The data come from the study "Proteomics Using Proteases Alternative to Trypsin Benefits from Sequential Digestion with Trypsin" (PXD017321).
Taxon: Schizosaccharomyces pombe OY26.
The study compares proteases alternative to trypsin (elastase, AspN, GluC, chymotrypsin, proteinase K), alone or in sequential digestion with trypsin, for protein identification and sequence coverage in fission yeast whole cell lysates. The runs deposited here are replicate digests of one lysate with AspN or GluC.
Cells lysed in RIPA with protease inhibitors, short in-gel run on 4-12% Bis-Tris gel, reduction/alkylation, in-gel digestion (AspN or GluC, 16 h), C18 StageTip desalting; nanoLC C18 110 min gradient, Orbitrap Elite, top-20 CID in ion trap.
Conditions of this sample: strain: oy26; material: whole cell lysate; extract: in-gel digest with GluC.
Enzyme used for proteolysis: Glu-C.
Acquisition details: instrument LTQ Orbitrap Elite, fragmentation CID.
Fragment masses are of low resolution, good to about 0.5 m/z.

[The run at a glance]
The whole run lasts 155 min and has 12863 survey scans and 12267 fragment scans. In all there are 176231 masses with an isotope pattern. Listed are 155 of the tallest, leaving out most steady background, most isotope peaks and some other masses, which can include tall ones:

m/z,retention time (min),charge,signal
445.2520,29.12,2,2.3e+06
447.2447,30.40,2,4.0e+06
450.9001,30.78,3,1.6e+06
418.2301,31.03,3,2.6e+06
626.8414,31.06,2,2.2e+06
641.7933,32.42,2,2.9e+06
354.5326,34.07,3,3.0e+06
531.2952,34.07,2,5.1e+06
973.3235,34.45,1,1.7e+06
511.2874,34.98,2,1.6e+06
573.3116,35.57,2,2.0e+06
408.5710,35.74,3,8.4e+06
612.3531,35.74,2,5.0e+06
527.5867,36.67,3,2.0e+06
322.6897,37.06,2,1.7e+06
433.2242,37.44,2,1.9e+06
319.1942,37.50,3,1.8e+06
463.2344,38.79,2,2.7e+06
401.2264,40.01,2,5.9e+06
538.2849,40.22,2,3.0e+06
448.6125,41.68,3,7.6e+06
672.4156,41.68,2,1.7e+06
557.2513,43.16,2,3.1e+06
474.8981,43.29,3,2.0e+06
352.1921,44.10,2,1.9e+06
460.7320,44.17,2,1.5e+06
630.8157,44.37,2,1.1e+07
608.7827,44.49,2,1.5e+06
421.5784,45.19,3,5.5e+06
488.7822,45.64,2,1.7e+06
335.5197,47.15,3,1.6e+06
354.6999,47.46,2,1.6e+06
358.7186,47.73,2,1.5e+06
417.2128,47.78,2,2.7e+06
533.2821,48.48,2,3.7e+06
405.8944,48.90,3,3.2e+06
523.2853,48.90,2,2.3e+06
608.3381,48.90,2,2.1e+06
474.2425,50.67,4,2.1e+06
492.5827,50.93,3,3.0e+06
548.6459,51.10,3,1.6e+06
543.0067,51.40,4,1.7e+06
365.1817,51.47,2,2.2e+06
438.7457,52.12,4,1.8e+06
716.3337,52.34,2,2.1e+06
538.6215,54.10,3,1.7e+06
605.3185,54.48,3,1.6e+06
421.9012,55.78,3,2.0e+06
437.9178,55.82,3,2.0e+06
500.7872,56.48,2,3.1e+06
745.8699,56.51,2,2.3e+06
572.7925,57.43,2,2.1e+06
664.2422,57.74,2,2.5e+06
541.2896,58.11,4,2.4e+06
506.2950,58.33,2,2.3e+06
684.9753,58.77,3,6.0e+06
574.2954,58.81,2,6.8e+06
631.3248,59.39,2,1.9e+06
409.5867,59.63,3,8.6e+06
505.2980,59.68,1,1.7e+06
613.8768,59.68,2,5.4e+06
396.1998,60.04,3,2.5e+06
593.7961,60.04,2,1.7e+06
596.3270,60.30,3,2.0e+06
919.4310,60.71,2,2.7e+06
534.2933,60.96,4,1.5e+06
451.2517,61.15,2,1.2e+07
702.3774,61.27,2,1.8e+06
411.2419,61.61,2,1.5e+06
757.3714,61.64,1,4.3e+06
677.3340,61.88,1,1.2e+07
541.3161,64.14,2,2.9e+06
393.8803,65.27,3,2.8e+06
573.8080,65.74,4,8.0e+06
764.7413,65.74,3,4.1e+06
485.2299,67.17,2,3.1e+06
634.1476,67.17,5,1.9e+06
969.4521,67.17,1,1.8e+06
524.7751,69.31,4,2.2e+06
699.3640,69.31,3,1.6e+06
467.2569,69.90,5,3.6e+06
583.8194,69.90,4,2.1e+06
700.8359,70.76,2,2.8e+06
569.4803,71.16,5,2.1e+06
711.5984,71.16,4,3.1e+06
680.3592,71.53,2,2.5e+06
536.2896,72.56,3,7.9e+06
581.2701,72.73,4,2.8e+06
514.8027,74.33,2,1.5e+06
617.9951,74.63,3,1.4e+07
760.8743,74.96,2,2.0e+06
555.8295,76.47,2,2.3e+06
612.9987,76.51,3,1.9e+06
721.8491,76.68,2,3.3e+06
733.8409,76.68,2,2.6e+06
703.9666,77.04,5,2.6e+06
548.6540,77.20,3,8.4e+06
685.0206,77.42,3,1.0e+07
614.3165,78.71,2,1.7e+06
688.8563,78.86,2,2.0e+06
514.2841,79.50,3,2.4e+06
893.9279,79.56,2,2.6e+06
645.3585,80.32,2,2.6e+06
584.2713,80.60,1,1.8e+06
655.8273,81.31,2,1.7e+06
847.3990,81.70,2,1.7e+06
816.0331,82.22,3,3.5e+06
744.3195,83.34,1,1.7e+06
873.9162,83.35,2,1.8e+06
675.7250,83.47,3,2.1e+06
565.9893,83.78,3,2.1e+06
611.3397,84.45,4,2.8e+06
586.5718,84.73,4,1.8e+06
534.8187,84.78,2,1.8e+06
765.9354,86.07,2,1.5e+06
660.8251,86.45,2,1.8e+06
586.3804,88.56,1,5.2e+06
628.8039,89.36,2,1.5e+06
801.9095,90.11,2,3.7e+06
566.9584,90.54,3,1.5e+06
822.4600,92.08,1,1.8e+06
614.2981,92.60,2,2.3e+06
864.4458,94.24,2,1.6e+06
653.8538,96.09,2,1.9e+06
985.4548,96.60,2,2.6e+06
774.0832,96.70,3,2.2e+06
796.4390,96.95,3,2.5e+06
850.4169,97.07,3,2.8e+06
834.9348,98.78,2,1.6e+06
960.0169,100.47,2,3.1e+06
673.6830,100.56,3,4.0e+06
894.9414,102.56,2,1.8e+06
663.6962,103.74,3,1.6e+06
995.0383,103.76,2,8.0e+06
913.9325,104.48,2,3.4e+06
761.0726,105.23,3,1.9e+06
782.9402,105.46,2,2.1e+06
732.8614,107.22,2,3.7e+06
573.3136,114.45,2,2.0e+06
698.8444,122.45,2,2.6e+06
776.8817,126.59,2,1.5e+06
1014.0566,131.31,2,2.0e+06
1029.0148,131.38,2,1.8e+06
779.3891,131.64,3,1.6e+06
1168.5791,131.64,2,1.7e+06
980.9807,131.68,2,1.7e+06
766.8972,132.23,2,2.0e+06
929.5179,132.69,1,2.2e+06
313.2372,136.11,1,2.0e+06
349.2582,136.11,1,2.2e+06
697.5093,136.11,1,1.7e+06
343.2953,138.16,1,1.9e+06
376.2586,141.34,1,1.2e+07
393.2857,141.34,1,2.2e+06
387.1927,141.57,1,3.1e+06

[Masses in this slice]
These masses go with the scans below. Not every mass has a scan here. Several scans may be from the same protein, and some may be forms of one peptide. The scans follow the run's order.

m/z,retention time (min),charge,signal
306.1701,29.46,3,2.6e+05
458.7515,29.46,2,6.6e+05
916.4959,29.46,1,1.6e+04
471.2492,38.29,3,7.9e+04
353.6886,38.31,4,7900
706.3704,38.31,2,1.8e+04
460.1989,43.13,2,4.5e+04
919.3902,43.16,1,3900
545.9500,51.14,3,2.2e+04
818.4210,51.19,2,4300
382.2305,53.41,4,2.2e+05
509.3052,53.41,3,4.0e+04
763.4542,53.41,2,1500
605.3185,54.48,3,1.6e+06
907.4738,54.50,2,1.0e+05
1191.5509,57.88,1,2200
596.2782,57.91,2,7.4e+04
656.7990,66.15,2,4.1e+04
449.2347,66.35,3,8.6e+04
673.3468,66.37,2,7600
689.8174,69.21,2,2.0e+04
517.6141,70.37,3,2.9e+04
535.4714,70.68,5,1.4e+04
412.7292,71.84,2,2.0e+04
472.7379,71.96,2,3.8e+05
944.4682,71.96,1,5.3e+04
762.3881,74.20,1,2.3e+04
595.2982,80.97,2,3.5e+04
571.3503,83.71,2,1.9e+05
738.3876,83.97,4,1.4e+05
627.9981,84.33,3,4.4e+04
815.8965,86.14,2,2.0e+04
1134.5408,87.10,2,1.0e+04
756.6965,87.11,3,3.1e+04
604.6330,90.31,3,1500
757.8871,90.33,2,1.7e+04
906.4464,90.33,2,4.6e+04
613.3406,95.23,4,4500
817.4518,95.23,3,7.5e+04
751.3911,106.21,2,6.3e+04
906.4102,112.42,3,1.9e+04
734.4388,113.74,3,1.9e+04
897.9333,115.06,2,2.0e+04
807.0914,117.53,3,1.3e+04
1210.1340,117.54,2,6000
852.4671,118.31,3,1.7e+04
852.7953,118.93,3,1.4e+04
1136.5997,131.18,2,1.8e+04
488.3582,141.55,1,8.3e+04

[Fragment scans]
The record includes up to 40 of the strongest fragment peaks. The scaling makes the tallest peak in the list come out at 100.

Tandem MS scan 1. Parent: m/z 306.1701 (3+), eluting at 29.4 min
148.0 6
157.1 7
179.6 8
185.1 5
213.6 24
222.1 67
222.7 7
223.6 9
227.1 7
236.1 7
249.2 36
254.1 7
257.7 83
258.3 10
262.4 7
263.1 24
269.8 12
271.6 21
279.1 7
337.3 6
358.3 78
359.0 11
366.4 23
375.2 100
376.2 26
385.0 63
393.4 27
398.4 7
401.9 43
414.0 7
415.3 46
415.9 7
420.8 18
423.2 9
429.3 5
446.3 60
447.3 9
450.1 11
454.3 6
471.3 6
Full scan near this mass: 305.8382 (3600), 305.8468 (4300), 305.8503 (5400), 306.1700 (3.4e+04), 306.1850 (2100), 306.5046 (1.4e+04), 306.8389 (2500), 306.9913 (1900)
Possible sequences:
1. SNRLAARE [very strong]
From: Large ribosomal subunit protein uL29 (rpl35, O74904)
Peak annotations: y(1) 148.0, y(3) 375.2, y(4) 446.3, y(4)^2 223.6, y(7)^2 415.3, b(4) 471.3, b(2)-17 185.1, b(3) or y(6)^2 358.3, y(3) iso1 376.2, y(4) iso1 447.3

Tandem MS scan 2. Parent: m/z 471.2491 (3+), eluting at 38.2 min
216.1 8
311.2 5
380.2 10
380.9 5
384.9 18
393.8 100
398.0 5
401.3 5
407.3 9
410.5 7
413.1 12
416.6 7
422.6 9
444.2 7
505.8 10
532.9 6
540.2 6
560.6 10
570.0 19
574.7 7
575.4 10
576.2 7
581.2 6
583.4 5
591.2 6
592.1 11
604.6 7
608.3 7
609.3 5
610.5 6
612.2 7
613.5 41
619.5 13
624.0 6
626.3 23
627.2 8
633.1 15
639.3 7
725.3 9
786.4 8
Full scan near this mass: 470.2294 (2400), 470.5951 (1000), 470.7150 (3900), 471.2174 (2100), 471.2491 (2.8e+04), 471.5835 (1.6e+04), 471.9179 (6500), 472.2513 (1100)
Possible sequences:
1. WSKSHPNVKTVE [very strong]
From: Uncharacterized oxidoreductase C663.09c (SPCC663.09c, Q7Z9I2)
Peak annotations: y(5) 575.4, y(7) 786.4, y(7)^2 393.8, y(9)^2 505.8, y(10)^2 570.0, y(11)^2 613.5, b(5) 626.3, b(9)^2 532.9, b(10)^2 583.4, b(11)^2 633.1, b(5)-18 608.3, b(5) iso1 627.2

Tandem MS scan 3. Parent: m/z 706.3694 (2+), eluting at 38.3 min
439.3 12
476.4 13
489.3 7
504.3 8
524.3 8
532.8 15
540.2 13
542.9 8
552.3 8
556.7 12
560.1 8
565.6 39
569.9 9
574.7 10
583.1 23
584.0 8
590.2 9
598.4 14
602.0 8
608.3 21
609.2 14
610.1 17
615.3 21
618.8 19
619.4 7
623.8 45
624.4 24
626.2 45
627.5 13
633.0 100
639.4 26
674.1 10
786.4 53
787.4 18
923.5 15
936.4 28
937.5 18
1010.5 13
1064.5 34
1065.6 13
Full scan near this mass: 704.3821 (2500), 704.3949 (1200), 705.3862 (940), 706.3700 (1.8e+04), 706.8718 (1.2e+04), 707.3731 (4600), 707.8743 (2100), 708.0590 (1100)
Same neutral mass as scan 2, in a different charge state and at about the same time. Recurring here: that scan's b(5), b(9)^2, b(11)^2, y(7) and y(10)^2.
Possible sequences:
1. WSKSHPNVKTVE [very strong]
From: Uncharacterized oxidoreductase C663.09c (SPCC663.09c, Q7Z9I2)
Peak annotations: y(4) 476.4, y(7) 786.4, y(8) 923.5, y(9) 1010.5, y(10)^2 569.9, b(4) 489.3, b(5) 626.2, b(8) 936.4, b(9) 1064.5, b(9)^2 532.8, b(11)^2 633.0, b(5)-18 608.3, y(7) iso1 787.4, b(8) iso1 937.5, b(9) iso1 1065.6

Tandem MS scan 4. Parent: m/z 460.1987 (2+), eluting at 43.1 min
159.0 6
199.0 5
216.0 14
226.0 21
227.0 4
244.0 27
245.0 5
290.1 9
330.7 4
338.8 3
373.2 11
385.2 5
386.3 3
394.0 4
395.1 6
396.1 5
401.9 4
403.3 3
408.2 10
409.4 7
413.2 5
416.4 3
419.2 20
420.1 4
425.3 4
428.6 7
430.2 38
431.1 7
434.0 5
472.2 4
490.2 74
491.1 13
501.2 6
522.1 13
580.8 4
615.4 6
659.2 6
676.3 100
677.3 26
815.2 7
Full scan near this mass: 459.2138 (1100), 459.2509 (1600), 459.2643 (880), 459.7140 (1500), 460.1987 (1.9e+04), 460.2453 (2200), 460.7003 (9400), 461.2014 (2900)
Possible sequences:
1. NEWAEDR [very strong]
From: Suppressor of kinetochore protein 1 (skp1, Q9Y709)
Peak annotations: y(2) 290.1, y(3) 419.2, y(4) 490.2, y(5) 676.3, y(6)^2 403.3, b(2) 244.0, b(3) 430.2, b(4) 501.2, y(4)-18 472.2, y(5)-17 659.2, b(2)-18 226.0, b(3)-17 413.2, a(2) 216.0, immonium W 159.0, y(3) iso1 420.1, b(3) iso1 431.1, y(4) iso1 491.1, y(5) iso1 677.3

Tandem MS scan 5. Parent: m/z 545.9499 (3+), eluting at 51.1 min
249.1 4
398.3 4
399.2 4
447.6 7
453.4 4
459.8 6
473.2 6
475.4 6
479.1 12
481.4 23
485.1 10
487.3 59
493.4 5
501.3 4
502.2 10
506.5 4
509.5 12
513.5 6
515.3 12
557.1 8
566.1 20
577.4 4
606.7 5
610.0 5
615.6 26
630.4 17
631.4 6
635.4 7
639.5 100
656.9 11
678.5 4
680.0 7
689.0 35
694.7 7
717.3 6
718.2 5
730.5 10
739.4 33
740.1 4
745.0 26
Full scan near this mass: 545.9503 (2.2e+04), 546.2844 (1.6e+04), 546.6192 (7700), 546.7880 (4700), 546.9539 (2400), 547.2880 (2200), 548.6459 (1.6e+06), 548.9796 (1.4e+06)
Possible sequences:
1. GTTVFASARKPEAATE [strong]
From: Uncharacterized oxidoreductase C663.09c (SPCC663.09c, Q7Z9I2)
Peak annotations: y(2) 249.1, y(11)^2 566.1, y(12)^2 639.5, y(13)^2 689.0, y(14)^2 739.4, b(6) 577.4, b(15)^2 745.0, y(5)-18 502.2, y(12)-18^2 630.4, y(14)-18^2 730.5

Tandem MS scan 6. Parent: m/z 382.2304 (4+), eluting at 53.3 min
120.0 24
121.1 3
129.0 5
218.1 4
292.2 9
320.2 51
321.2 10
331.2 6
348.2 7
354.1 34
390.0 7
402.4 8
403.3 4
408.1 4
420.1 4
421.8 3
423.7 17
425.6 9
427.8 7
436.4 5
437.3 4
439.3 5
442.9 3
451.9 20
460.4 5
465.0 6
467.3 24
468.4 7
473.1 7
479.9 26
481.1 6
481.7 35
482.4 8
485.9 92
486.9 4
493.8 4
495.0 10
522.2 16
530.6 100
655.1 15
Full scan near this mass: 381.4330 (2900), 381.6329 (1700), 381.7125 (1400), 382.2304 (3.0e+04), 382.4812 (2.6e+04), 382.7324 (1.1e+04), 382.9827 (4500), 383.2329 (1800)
Possible sequences:
1. RYFPLRKYALKA [very strong]
From: Large ribosomal subunit protein uL29 (rpl35, O74904)
Peak annotations: y(2) 218.1, y(3) 331.2, y(4) 402.4, y(7)^2 425.6, y(9)^2 530.6, y(9)^3 354.1, b(2) 320.2, b(3) 467.3, b(10)^2 655.1, b(11)^3 479.9, a(2) 292.2, a(3) 439.3, y(8)^2 or b(7)^2 481.7, immonium F 120.0, b(3) iso1 468.4

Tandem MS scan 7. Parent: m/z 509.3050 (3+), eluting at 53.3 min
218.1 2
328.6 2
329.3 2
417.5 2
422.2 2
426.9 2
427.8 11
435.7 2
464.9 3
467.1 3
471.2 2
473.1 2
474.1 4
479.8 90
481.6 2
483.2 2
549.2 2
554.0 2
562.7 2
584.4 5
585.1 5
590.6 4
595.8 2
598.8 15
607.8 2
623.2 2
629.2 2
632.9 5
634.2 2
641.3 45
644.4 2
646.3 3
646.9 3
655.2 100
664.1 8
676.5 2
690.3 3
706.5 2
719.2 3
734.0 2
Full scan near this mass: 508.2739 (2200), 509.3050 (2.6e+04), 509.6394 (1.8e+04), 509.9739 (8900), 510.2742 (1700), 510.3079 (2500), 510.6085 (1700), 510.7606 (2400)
Same neutral mass as scan 6, at another charge and at about the same time. The peaks in common include that scan's b(3), b(10)^2 and b(11)^3.
Possible sequences:
1. RYFPLRKYALKA [very strong]
From: Large ribosomal subunit protein uL29 (rpl35, O74904)
Peak annotations: b(3) 467.1, b(6)^2 417.5, b(8)^2 562.7, b(9)^2 598.8, b(10)^2 655.2, b(11)^2 719.2, b(11)^3 479.8

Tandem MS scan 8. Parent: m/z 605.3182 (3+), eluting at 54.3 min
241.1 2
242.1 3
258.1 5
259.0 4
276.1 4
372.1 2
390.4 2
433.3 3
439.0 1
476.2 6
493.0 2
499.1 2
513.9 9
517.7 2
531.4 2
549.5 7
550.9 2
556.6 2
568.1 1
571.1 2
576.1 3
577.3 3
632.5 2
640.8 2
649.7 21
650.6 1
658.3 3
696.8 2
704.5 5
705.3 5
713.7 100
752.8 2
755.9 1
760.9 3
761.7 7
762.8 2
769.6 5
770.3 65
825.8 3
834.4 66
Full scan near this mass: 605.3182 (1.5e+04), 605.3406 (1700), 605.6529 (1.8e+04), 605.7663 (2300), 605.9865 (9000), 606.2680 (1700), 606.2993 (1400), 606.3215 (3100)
Possible sequences:
1. LRKQSQENLAEQLQE [strong]
From: Large ribosomal subunit protein uL29 (rpl35, O74904)
Peak annotations: y(2) 276.1, b(8)^2 493.0, b(9)^2 549.5, b(11)^2 649.7, b(12)^2 713.7, b(13)^2 770.3, b(13)^3 513.9, b(14)^2 834.4, y(2)-18 258.1, a(2) 242.1

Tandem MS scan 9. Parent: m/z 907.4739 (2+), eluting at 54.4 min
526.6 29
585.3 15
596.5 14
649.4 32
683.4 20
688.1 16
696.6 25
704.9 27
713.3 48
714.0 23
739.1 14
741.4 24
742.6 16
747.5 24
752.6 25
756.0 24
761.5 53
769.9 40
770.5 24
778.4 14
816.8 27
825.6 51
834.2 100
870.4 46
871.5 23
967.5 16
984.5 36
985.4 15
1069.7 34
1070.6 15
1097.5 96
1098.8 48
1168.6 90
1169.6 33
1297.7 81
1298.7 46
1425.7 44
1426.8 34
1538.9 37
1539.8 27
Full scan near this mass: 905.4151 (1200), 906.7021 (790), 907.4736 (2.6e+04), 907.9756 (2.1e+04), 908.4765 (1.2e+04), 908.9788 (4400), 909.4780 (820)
The same neutral mass as scan 8, in a different charge state and at about the same time. Shared peaks include scan 8's b(11)^2, b(13)^2 and b(14)^2.
Possible sequences:
1. LRKQSQENLAEQLQE [very strong]
From: Large ribosomal subunit protein uL29 (rpl35, O74904)
Peak annotations: b(6) 741.4, b(7) 870.4, b(8) 984.5, b(9) 1097.5, b(10) 1168.6, b(11) 1297.7, b(11)^2 649.4, b(12) 1425.7, b(13) 1538.9, b(13)^2 769.9, b(14)^2 834.2, b(5)-17 596.5, b(8)-17 967.5, a(5) or b(10)^2 585.3, b(12)^2 or a(6) 713.3, b(7) iso1 871.5, b(8) iso1 985.4, b(10) iso1 1169.6, b(11) iso1 1298.7, b(12) iso1 1426.8, b(13) iso1 1539.8

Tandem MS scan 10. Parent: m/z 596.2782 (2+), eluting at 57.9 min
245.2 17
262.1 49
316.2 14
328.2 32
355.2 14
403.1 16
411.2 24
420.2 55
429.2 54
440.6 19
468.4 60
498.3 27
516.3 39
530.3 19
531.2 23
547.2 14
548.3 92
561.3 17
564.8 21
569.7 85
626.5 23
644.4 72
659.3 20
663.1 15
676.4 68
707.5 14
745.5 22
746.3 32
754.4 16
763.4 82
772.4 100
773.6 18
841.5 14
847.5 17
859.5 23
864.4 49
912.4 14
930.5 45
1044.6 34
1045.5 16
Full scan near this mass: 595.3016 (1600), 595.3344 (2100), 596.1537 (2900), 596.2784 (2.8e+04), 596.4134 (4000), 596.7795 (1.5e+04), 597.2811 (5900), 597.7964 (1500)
Possible sequences:
1. LDVTSQQSANE [very strong]
From: Uncharacterized oxidoreductase C663.09c (SPCC663.09c, Q7Z9I2)
Peak annotations: y(2) 262.1, y(4) 420.2, y(5) 548.3, y(6) 676.4, y(7) 763.4, y(8) 864.4, b(3) 328.2, b(4) 429.2, b(5) 516.3, b(6) 644.4, b(7) 772.4, b(8) 859.5, b(9) 930.5, b(10) 1044.6, y(2)-17 245.2, y(3)-17 316.2, y(4)-17 403.1, y(5)-18 530.3, y(5)-17 531.2, y(6)-17 659.3, b(4)-18 411.2, b(5)-18 498.3, b(7)-18 754.4, b(8)-18 841.5, b(9)-18 912.4, b(10) iso1 1045.5

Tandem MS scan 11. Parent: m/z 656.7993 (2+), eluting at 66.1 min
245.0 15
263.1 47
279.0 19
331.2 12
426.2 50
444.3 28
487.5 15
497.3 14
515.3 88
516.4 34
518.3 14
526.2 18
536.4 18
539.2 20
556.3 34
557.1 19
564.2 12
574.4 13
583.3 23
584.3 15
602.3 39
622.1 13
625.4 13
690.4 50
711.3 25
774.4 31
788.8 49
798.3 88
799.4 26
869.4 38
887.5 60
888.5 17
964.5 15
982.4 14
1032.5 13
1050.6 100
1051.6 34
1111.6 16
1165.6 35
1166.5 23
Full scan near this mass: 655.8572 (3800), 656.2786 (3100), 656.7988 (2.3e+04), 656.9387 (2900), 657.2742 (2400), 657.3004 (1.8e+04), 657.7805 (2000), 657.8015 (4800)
Possible sequences:
1. SDKLASGDLYDE [very strong]
From: Probable ADP-ribosylation factor-binding protein C25H2.16c (SPBC25H2.16c, P87157)
Peak annotations: y(2) 263.1, y(3) 426.2, y(4) 539.2, y(6) 711.3, y(7) 798.3, y(8) 869.4, y(9) 982.4, b(3) 331.2, b(4) 444.3, b(5) 515.3, b(6) 602.3, b(8) 774.4, b(9) 887.5, b(10) 1050.6, b(11) 1165.6, b(11)^2 583.3, y(2)-18 245.0, y(9)-18 964.5, b(5)-18 497.3, b(10)-18 1032.5, b(5) iso1 516.4, y(7) iso1 799.4, b(9) iso1 888.5, b(10) iso1 1051.6, b(11) iso1 1166.5

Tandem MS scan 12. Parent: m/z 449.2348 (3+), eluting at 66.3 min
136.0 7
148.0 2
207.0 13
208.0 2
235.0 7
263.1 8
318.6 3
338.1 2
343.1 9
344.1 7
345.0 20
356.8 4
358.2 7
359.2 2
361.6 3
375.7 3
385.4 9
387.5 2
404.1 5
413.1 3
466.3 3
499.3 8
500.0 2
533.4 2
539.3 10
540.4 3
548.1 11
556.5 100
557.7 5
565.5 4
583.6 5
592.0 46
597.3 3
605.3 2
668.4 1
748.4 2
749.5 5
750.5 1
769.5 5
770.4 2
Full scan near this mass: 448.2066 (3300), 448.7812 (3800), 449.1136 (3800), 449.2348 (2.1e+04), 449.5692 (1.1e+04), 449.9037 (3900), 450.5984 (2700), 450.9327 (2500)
Possible sequences:
1. YANDIGFVKYR [very strong]
From: Small ribosomal subunit protein uS14 (rps29, O74329)
Peak annotations: y(2) 338.1, y(3) 466.3, y(4) 565.5, y(5)^2 356.8, y(6) 769.5, y(6)^2 385.4, y(8)^2 499.3, y(9)^2 556.5, y(10)^2 592.0, b(2) 235.0, a(2) 207.0, y(6) iso1 770.4

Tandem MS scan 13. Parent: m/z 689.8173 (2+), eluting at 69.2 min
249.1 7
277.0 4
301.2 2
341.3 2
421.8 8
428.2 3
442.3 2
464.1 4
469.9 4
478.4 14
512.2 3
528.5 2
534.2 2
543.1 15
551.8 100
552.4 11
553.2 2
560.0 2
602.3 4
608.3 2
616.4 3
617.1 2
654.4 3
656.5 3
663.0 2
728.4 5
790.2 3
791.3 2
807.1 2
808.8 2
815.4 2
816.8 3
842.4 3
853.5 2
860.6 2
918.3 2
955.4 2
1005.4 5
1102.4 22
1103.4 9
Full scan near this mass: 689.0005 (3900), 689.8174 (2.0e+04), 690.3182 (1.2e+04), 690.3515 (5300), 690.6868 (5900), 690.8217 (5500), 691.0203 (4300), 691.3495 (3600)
Possible sequences:
1. YLPSQDYHNLE [very strong]
From: Sad1-interacting factor 1 (sif1, O74843)
Peak annotations: y(4) 512.2, y(6) 790.2, y(8) 1005.4, y(9) 1102.4, y(9)^2 551.8, b(2) 277.0, b(10)^2 616.4, a(2) 249.1, y(9)-18^2 or y(9)-17^2 543.1, y(6) iso1 791.3, y(9) iso1 1103.4

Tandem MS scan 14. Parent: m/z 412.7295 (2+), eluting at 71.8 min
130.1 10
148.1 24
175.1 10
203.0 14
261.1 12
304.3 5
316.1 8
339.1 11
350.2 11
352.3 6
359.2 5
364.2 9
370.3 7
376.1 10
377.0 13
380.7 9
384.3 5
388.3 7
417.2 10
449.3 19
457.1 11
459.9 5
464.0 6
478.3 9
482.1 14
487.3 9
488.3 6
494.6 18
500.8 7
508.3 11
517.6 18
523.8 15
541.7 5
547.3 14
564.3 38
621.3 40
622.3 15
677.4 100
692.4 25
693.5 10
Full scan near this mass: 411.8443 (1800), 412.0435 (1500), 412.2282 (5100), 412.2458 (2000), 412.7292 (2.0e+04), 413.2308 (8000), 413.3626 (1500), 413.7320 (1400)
Possible sequences:
1. HVLVDLE [moderate]
2. LHVVDIE [very weak]
Different peptides fit this precursor.
From: Probable ADP-ribosylation factor-binding protein C25H2.16c (SPBC25H2.16c, P87157), if the peptide is right
Peak annotations (best match): y(1) 148.1, y(2) 261.1, y(3) 376.1, b(3) 350.2, b(4) 449.3, b(5) 564.3, b(6) 677.4, y(1)-18 130.1, y(3)-17 359.2

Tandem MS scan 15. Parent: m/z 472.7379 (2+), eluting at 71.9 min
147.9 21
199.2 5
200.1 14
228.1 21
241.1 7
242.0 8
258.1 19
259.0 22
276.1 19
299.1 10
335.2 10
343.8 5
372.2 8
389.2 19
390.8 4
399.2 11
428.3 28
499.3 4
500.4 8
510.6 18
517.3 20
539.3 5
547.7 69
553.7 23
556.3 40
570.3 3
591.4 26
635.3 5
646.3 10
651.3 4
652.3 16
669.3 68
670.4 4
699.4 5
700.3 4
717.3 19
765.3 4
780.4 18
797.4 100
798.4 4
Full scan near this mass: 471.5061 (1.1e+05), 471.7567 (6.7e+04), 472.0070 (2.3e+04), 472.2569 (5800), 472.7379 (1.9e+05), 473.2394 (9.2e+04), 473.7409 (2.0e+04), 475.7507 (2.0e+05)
Compared with scan 9, this peptide measures about 869.47 Da lighter. Shifted by that mass: scan 9's b(9) to 228.1 (b(2) here), b(10) to 299.1 (b(3) here), b(11) to 428.3 (b(4) here), b(12) to 556.3 (b(5) here), b(13) to 669.3 (b(6) here).
Possible sequences:
1. NLAEQLQE [very strong]
From: Large ribosomal subunit protein uL29 (rpl35, O74904)
Peak annotations: y(1) 147.9, y(2) 276.1, y(3) 389.2, y(4) 517.3, y(5) 646.3, y(6) 717.3, b(2) 228.1, b(3) 299.1, b(4) 428.3, b(5) 556.3, b(6) 669.3, b(7) 797.4, y(2)-18 258.1, y(2)-17 259.0, y(3)-17 372.2, y(4)-18 499.3, y(6)-18 699.4, b(5)-17 539.3, b(6)-18 651.3, b(6)-17 652.3, b(7)-17 780.4, a(2) 200.1, b(6) iso1 670.4, b(7) iso1 798.4

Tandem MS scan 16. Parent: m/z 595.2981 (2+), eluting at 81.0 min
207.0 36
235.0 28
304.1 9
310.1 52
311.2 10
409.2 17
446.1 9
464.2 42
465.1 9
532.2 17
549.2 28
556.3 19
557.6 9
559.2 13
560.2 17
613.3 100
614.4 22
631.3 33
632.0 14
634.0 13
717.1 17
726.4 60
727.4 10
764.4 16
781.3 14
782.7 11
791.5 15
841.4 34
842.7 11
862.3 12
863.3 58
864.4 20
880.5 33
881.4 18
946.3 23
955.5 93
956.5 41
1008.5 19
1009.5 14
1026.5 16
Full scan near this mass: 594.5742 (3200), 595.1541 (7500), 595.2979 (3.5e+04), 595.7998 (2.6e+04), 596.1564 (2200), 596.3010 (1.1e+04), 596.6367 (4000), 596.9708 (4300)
Compared with scan 12, this peptide measures about 156.10 Da lighter. The peaks in common include scan 12's b(2). Shifted by that mass: scan 12's y(3) to 310.1 (y(2) here), y(4) to 409.2 (y(3) here), y(6) to 613.3 (y(5) here).
Possible sequences:
1. YANDIGFVKY [very strong]
From: Small ribosomal subunit protein uS14 (rps29, O74329)
Peak annotations: y(2) 310.1, y(3) 409.2, y(4) 556.3, y(5) 613.3, y(6) 726.4, y(7) 841.4, y(8) 955.5, y(9) 1026.5, b(2) 235.0, b(4) 464.2, b(7) 781.3, b(8) 880.5, b(9) 1008.5, b(4)-18 446.1, b(5)-18 559.2, b(5)-17 560.2, b(7)-17 764.4, b(8)-18 862.3, a(2) 207.0, a(5) 549.2, b(4) iso1 465.1, y(5) iso1 614.4, y(6) iso1 727.4, b(8) iso1 881.4, y(8) iso1 956.5

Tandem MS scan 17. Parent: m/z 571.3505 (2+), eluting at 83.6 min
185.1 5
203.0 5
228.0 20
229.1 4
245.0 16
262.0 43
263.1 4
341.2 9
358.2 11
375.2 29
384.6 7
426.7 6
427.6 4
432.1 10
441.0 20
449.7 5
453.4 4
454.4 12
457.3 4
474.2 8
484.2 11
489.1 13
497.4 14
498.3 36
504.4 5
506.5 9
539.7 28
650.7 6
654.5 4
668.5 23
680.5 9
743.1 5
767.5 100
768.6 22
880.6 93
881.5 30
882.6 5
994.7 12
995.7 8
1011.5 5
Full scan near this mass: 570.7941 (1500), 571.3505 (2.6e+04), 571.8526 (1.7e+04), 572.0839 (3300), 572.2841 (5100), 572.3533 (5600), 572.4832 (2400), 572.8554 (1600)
Possible sequences:
1. IARILTVINE [very strong]
From: Large ribosomal subunit protein uL29 (rpl35, O74904)
Peak annotations: y(2) 262.0, y(3) 375.2, y(4) 474.2, b(2) 185.1, b(3) 341.2, b(4) 454.4, b(6) 668.5, b(7) 767.5, b(8) 880.6, b(8)^2 441.0, b(9) 994.7, b(9)^2 498.3, y(2)-17 245.0, y(3)-17 358.2, y(4)-17 457.3, y(9)-17 1011.5, b(7) iso1 768.6, b(8) iso1 881.5, b(9) iso1 995.7

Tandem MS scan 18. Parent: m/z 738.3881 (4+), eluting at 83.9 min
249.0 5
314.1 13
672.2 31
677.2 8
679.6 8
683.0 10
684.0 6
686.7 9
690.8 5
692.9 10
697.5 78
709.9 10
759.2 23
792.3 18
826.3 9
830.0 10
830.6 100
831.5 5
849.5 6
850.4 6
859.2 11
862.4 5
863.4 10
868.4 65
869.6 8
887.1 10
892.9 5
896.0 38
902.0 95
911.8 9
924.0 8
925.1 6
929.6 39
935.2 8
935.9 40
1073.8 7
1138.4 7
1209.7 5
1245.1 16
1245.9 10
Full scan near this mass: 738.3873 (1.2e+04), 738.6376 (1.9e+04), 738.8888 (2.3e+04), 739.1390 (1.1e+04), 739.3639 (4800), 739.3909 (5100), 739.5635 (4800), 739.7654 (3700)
Possible sequences: no confident match

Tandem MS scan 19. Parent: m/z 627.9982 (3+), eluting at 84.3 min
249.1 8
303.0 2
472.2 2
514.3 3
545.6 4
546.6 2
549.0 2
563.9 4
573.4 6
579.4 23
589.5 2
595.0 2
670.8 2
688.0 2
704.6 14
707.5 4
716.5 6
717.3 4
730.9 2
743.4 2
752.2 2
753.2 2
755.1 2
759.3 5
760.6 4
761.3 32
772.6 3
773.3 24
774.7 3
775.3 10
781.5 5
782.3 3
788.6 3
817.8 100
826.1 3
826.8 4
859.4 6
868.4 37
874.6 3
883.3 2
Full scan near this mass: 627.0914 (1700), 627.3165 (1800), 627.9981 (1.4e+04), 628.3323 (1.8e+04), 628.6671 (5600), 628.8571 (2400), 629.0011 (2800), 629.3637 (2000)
Possible sequences:
1. NFRAQSLRFGTEIITE [strong]
From: Thioredoxin reductase (trr1, Q92375)
Peak annotations: y(2) 249.1, b(13)^2 761.3, b(14)^2 817.8, b(15)^2 868.4, b(15)^3 579.4, b(6) or b(12)^2 704.6

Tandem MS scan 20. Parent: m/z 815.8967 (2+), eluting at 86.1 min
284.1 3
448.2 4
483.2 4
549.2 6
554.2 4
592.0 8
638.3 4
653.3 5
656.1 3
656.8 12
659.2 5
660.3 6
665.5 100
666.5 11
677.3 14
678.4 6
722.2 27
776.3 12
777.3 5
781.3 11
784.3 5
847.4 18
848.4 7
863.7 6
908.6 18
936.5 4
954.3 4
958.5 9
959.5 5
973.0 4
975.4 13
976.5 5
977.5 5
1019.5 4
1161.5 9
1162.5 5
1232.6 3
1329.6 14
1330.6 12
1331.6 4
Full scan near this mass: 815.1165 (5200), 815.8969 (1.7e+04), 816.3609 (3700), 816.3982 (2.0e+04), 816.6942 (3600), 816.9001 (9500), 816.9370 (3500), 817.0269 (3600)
Possible sequences: not identified

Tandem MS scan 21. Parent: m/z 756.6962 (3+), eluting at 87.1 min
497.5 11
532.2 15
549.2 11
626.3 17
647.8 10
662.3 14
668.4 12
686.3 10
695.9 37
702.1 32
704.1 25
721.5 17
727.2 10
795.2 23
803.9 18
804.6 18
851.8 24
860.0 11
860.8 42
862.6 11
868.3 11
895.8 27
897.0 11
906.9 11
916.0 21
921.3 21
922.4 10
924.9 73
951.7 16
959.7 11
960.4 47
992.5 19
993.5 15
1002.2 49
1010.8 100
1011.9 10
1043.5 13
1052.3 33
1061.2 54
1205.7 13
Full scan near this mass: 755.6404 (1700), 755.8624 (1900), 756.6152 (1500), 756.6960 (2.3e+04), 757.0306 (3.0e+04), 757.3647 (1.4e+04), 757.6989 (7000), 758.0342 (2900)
Possible sequences:
1. GDFSSARTVAADNNSLLQATTE [very strong]
From: Probable ADP-ribosylation factor-binding protein C25H2.16c (SPBC25H2.16c, P87157)
Peak annotations: y(5) 549.2, y(6) 662.3, y(8) 862.6, y(11) 1205.7, b(7) 721.5, b(9) 921.3, b(10) 992.5, b(14)^2 704.1, b(16)^2 803.9, b(17)^2 860.8, b(18)^2 924.9, b(19)^2 960.4, b(20)^2 1010.8, b(21)^2 1061.2, b(11)^2 or y(5)-17 532.2, b(9) iso1 922.4, b(10) iso1 993.5

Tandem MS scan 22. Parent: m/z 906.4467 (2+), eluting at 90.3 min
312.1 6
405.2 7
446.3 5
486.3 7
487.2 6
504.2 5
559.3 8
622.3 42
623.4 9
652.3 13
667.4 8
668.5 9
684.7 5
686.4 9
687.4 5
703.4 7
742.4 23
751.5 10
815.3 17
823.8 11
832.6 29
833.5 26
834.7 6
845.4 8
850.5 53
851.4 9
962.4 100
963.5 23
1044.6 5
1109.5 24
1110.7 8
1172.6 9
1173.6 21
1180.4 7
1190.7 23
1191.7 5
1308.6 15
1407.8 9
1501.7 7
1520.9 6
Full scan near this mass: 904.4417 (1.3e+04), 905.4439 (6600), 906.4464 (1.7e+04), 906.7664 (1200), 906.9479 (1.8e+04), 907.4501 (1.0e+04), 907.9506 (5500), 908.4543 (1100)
Possible sequences:
1. QYLVKAFPNEPVDYE [very strong]
From: Pheromone-processing carboxypeptidase kex1 (kex1, O60123)
Peak annotations: y(5) 622.3, y(8) 962.4, y(9) 1109.5, y(10) 1180.4, y(11) 1308.6, y(12) 1407.8, y(13) 1520.9, b(3) 405.2, b(4) 504.2, b(6) 703.4, b(7) 850.5, b(10) 1190.7, b(13) 1501.7, b(4)-18 486.3, b(6)-17 686.4, b(7)-18 832.6, b(9)-17 1044.6, b(10)-18 1172.6, b(10)-17 1173.6, b(13)-18^2 742.4, y(6) or b(13)^2 751.5, y(5) iso1 623.4, b(7) iso1 851.4, y(8) iso1 963.5, y(9) iso1 1110.7, b(10) iso1 1191.7

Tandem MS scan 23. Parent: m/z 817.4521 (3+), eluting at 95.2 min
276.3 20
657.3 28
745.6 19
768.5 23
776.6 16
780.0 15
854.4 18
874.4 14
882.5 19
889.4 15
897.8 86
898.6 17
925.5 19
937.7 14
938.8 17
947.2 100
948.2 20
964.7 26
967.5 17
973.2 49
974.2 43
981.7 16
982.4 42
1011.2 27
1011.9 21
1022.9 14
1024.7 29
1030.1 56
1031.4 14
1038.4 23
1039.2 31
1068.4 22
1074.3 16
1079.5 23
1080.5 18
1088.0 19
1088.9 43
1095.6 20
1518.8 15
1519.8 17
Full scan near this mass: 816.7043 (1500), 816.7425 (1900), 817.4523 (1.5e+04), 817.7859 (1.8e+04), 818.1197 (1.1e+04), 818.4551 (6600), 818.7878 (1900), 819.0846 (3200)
Possible sequences:
1. [Acetyl]-ATTNKVYFIAGGNRGIGLSLVKE [very strong]
From: Uncharacterized oxidoreductase C663.09c (SPCC663.09c, Q7Z9I2)
Peak annotations: y(2) 276.3, y(7) 745.6, y(17)^2 897.8, y(18)^2 947.2, y(19)^2 1011.2, y(20)^2 1068.4, y(22)^3 780.0, b(6) 657.3, b(8) 967.5, b(14)^2 768.5, b(18)^2 938.8, b(19)^2 982.4, b(19)-18^2 973.2

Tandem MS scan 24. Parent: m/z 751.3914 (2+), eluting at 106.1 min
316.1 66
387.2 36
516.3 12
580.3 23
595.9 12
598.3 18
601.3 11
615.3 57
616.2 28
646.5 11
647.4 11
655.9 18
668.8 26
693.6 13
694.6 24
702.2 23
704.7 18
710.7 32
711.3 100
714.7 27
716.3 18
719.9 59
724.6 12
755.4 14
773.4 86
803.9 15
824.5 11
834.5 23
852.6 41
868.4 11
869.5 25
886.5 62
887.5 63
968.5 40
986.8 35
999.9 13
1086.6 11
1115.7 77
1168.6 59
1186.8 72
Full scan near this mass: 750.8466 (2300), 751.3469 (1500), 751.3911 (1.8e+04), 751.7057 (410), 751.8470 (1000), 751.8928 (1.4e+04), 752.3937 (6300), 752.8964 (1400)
Possible sequences:
1. SLSQSLLGTVEAPAE [very strong]
From: Probable ADP-ribosylation factor-binding protein C25H2.16c (SPBC25H2.16c, P87157)
Peak annotations: y(3) 316.1, y(4) 387.2, y(5) 516.3, y(6) 615.3, y(7) 716.3, y(8) 773.4, y(9) 886.5, y(11) 1086.6, b(9) 887.5, b(11) 1115.7, b(12) 1186.8, y(8)-18 755.4, y(9)-18 868.4, b(6)-18 598.3, b(9)-18 869.5, b(10)-18 968.5, b(12)-18 1168.6, y(6) iso1 616.2

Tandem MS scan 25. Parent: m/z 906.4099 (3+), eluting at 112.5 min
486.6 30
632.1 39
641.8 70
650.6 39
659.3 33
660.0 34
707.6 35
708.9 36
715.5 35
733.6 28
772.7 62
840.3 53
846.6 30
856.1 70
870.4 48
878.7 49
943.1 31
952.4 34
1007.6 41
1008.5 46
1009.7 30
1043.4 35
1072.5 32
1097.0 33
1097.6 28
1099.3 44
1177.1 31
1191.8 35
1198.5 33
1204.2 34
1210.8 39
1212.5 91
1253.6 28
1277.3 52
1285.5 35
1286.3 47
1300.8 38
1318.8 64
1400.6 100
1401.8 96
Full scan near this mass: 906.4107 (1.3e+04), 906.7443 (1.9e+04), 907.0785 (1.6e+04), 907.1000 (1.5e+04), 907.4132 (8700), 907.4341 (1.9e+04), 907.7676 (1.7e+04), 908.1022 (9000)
Possible sequences:
1. SFNSPVSNSSPNVPINNFTSTC[Carbamidomethyl]AFE [weak]
From: Probable ADP-ribosylation factor-binding protein C25H2.16c (SPBC25H2.16c, P87157), if the peptide is right
Peak annotations: y(12) 1400.6, b(10) 1007.6, b(13)^2 659.3, b(17)^2 878.7, b(18)^2 952.4, b(21)^2 1097.0, b(23)^2 1212.5, y(12) iso1 1401.8

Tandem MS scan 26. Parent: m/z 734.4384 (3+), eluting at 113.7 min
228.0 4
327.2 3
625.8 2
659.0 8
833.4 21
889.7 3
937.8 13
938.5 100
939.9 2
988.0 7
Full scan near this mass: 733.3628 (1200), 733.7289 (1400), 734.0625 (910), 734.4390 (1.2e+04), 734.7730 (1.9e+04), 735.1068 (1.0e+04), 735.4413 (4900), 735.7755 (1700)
Possible sequences:
1. INVPIPLPNVSSNVLRKVLE [weak]
From: Suppressor of kinetochore protein 1 (skp1, Q9Y709), if the peptide is right
Peak annotations: y(15)^2 833.4, y(16)^2 889.7, y(17)^2 938.5, y(18)^2 988.0, y(18)^3 659.0, b(2) 228.0, b(3) 327.2

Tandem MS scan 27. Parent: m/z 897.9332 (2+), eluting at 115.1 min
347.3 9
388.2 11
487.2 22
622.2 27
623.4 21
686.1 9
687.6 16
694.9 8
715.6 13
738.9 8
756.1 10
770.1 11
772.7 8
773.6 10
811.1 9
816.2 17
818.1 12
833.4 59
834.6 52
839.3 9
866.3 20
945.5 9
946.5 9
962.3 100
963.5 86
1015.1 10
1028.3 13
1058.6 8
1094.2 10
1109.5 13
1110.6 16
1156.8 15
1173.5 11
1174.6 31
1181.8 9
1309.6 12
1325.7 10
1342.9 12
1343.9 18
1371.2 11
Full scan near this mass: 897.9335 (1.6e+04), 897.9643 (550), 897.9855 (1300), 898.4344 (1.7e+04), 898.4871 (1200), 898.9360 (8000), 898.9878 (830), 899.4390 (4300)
Against scan 22, this peptide measures about 17.03 Da lighter. Shared peaks include that scan's y(5), y(8) and y(9). Moved by the same mass: that scan's b(3) to 388.2, b(4) to 487.2, b(7) to 833.4, b(10) to 1173.5.
Possible sequences:
1. [Gln->pyro-Glu]-QYLVKAFPNEPVDYE [strong]
From: Pheromone-processing carboxypeptidase kex1 (kex1, O60123)
Peak annotations: y(5) 622.2, y(8) 962.3, y(9) 1109.5, b(3) 388.2, b(4) 487.2, b(7) 833.4, b(10) 1173.5

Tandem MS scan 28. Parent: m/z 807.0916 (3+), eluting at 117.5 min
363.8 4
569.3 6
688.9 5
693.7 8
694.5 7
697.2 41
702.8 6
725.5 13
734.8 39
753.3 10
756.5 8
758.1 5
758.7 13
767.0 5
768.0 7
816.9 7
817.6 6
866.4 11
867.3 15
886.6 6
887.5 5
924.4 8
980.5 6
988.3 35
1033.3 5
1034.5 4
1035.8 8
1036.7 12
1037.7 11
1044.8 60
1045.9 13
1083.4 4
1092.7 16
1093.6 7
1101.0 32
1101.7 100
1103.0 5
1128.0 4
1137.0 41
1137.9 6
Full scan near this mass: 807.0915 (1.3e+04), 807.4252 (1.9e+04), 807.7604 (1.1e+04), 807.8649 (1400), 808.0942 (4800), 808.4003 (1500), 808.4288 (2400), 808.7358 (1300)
Possible sequences:
1. [Acetyl]-SKIKLISSDNEEFVVDQLIAE [very strong]
From: Suppressor of kinetochore protein 1 (skp1, Q9Y709)
Peak annotations: y(8) 886.6, b(6) 725.5, b(12)^2 693.7, b(14)^2 816.9, b(15)^2 866.4, b(16)^2 924.4, b(17)^2 988.3, b(18)^2 1044.8, b(19)^2 1101.0, b(19)^3 734.8, b(20)^2 1137.0, b(18)-18^2 1035.8

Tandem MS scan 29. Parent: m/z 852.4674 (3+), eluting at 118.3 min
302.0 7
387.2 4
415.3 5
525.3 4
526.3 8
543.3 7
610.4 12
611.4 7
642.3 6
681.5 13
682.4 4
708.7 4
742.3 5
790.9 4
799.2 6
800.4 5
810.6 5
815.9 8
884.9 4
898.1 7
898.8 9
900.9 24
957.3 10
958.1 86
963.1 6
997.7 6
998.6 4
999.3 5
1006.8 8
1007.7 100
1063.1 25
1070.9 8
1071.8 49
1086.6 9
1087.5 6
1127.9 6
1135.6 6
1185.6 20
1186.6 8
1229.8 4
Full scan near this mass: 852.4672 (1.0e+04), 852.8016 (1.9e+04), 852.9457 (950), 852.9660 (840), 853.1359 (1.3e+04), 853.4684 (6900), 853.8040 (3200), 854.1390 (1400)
Possible sequences:
1. VSDLQVNGLFYAIGHIPATKLVAE [strong]
From: Thioredoxin reductase (trr1, Q92375)
Peak annotations: y(11) 1135.6, y(15)^2 815.9, y(17)^2 900.9, y(18)^2 957.3, y(19)^2 1006.8, y(20)^2 1070.9, y(21)^2 1127.9, y(22)^2 1185.6, b(3) 302.0, b(4) 415.3, b(5) 543.3, b(19)^2 999.3, b(20)^2 1063.1, b(5)-18 525.3, b(5)-17 526.3, a(4) 387.2

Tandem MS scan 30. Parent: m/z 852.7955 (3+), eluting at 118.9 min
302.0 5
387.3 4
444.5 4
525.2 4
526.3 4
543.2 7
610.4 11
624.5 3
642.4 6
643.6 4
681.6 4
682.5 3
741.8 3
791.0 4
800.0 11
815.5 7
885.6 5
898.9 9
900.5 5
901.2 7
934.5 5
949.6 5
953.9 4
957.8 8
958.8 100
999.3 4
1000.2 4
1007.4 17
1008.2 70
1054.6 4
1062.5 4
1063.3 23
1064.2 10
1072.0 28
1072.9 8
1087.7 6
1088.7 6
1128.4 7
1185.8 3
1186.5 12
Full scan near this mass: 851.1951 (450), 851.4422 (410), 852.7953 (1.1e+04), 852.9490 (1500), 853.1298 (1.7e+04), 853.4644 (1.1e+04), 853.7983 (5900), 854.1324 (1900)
Compared with scan 29, the neutral mass is about 0.98 Da heavier. The peaks in common include that scan's b(3), b(5), y(15)^2, y(17)^2 and y(22)^2.
Possible sequences:
1. VSDLQVN[Deamidated]GLFYAIGHIPATKLVAE [strong]
From: Thioredoxin reductase (trr1, Q92375)
Peak annotations: y(15)^2 815.5, y(17)^2 900.5, y(18)^2 957.8, y(19)^2 1007.4, y(20)^2 1072.0, y(21)^2 1128.4, y(22)^2 1185.8, b(3) 302.0, b(5) 543.2, y(20)-18^2 1062.5, b(5)-18 525.2, b(5)-17 526.3, b(20)-18^2 1054.6

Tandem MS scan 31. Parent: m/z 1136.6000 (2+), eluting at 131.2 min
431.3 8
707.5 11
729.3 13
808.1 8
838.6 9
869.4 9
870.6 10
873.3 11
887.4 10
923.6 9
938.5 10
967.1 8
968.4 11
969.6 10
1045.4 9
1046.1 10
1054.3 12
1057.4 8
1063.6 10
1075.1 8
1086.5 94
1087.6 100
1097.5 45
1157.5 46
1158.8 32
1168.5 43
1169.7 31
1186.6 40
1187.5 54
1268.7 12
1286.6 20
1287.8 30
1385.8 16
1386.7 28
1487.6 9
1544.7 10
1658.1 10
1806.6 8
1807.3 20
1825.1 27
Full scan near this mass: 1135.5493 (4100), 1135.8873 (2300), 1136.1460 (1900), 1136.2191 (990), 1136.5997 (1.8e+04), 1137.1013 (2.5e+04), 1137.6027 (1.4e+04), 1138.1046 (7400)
Compared with scan 24, the neutral mass is about 770.42 Da heavier. The peaks in common include scan 24's b(9) and b(12). Shifted by that mass: that scan's y(3) to 1086.5 (y(11) here), y(4) to 1157.5 (y(12) here), y(5) to 1286.6 (y(13) here), y(6) to 1385.8 (y(14) here).
Possible sequences:
1. SLSQSLLGTVEAPAEVGAISLTE [weak]
From: Probable ADP-ribosylation factor-binding protein C25H2.16c (SPBC25H2.16c, P87157), if the peptide is right
Peak annotations: y(11) 1086.5, y(12) 1157.5, y(13) 1286.6, y(14) 1385.8, b(7) 729.3, b(9) 887.4, b(12) 1186.6, y(4)-18 431.3, b(9)-18 869.4, b(10)-18 968.4, b(11)-18 1097.5, b(12)-18 1168.5, a(11) 1087.6, b(12)-18 iso1 1169.7

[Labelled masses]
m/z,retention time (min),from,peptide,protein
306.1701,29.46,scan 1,SNRLAARE,rpl35
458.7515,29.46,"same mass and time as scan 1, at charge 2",SNRLAARE,rpl35
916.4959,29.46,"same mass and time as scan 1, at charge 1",SNRLAARE,rpl35
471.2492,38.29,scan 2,WSKSHPNVKTVE,SPCC663.09c
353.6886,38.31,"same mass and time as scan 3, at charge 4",WSKSHPNVKTVE,SPCC663.09c
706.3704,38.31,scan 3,WSKSHPNVKTVE,SPCC663.09c
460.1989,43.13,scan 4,NEWAEDR,skp1
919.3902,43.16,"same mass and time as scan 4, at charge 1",NEWAEDR,skp1
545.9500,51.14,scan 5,GTTVFASARKPEAATE,SPCC663.09c
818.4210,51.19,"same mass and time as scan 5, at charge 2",GTTVFASARKPEAATE,SPCC663.09c
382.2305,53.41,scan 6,RYFPLRKYALKA,rpl35
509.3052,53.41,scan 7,RYFPLRKYALKA,rpl35
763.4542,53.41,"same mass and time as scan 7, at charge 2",RYFPLRKYALKA,rpl35
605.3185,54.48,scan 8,LRKQSQENLAEQLQE,rpl35
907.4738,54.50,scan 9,LRKQSQENLAEQLQE,rpl35
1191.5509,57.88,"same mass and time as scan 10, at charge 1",LDVTSQQSANE,SPCC663.09c
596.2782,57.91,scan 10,LDVTSQQSANE,SPCC663.09c
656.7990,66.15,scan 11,SDKLASGDLYDE,SPBC25H2.16c
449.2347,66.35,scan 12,YANDIGFVKYR,rps29
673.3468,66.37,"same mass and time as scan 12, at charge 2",YANDIGFVKYR,rps29
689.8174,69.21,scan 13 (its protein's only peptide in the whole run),YLPSQDYHNLE,sif1 (rests on one peptide)
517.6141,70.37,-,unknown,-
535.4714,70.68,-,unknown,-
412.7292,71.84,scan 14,HVLVDLE (uncertain),"SPBC25H2.16c, if the peptide is right"
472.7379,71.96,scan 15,NLAEQLQE,rpl35
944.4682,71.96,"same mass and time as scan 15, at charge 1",NLAEQLQE,rpl35
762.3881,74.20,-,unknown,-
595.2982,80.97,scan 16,YANDIGFVKY,rps29
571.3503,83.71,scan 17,IARILTVINE,rpl35
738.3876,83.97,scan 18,unknown,-
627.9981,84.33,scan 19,NFRAQSLRFGTEIITE,trr1
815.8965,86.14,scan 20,unknown,-
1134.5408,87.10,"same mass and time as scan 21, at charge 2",GDFSSARTVAADNNSLLQATTE,SPBC25H2.16c
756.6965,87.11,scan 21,GDFSSARTVAADNNSLLQATTE,SPBC25H2.16c
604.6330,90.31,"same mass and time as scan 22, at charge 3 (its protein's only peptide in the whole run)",QYLVKAFPNEPVDYE,kex1 (rests on one peptide)
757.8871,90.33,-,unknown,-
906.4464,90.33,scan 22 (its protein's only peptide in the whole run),QYLVKAFPNEPVDYE,kex1 (rests on one peptide)
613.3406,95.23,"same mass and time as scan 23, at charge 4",[Acetyl]-ATTNKVYFIAGGNRGIGLSLVKE,SPCC663.09c
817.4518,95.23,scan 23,[Acetyl]-ATTNKVYFIAGGNRGIGLSLVKE,SPCC663.09c
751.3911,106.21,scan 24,SLSQSLLGTVEAPAE,SPBC25H2.16c
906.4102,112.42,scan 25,SFNSPVSNSSPNVPINNFTSTC[Carbamidomethyl]AFE (uncertain),"SPBC25H2.16c, if the peptide is right"
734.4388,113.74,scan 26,INVPIPLPNVSSNVLRKVLE (uncertain),"skp1, if the peptide is right"
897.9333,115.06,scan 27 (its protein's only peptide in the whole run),[Gln->pyro-Glu]-QYLVKAFPNEPVDYE,kex1 (rests on one peptide)
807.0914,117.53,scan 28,[Acetyl]-SKIKLISSDNEEFVVDQLIAE,skp1
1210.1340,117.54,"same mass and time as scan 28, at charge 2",[Acetyl]-SKIKLISSDNEEFVVDQLIAE,skp1
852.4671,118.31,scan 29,VSDLQVNGLFYAIGHIPATKLVAE,trr1
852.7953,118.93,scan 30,VSDLQVN[Deamidated]GLFYAIGHIPATKLVAE,trr1
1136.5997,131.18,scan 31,SLSQSLLGTVEAPAEVGAISLTE (uncertain),"SPBC25H2.16c, if the peptide is right"
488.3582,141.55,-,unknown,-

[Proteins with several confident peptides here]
- Scans 1, 6, 7, 8, 9, 15 and 17: 5 peptides of Large ribosomal subunit protein uL29 (rpl35, O74904). These scans cover residues 8-22, 53-70 and 111-122 of its 122 residues.
- Scans 2, 3, 5, 10 and 23: 4 peptides of Uncharacterized oxidoreductase C663.09c (SPCC663.09c, Q7Z9I2). These scans cover residues 2-24, 30-45 and 49-71 of its 253 residues.
- Scans 4 and 28: 2 peptides of Suppressor of kinetochore protein 1 (skp1, Q9Y709). These scans cover residues 2-22 and 155-161 of its 161 residues. Scan 26 may belong here too.
- Scans 11, 21 and 24: 3 peptides of Probable ADP-ribosylation factor-binding protein C25H2.16c (SPBC25H2.16c, P87157). These scans cover residues 246-257, 306-327 and 379-393 of its 533 residues. Scans 14, 25 and 31 may belong here too.
- Scans 12 and 16: 2 peptides of Small ribosomal subunit protein uS14 (rps29, O74329). These scans cover residues 46-56 of its 56 residues.
- Scans 19, 29 and 30: 2 peptides of Thioredoxin reductase (trr1, Q92375). These scans cover residues 70-85 and 236-259 of its 322 residues.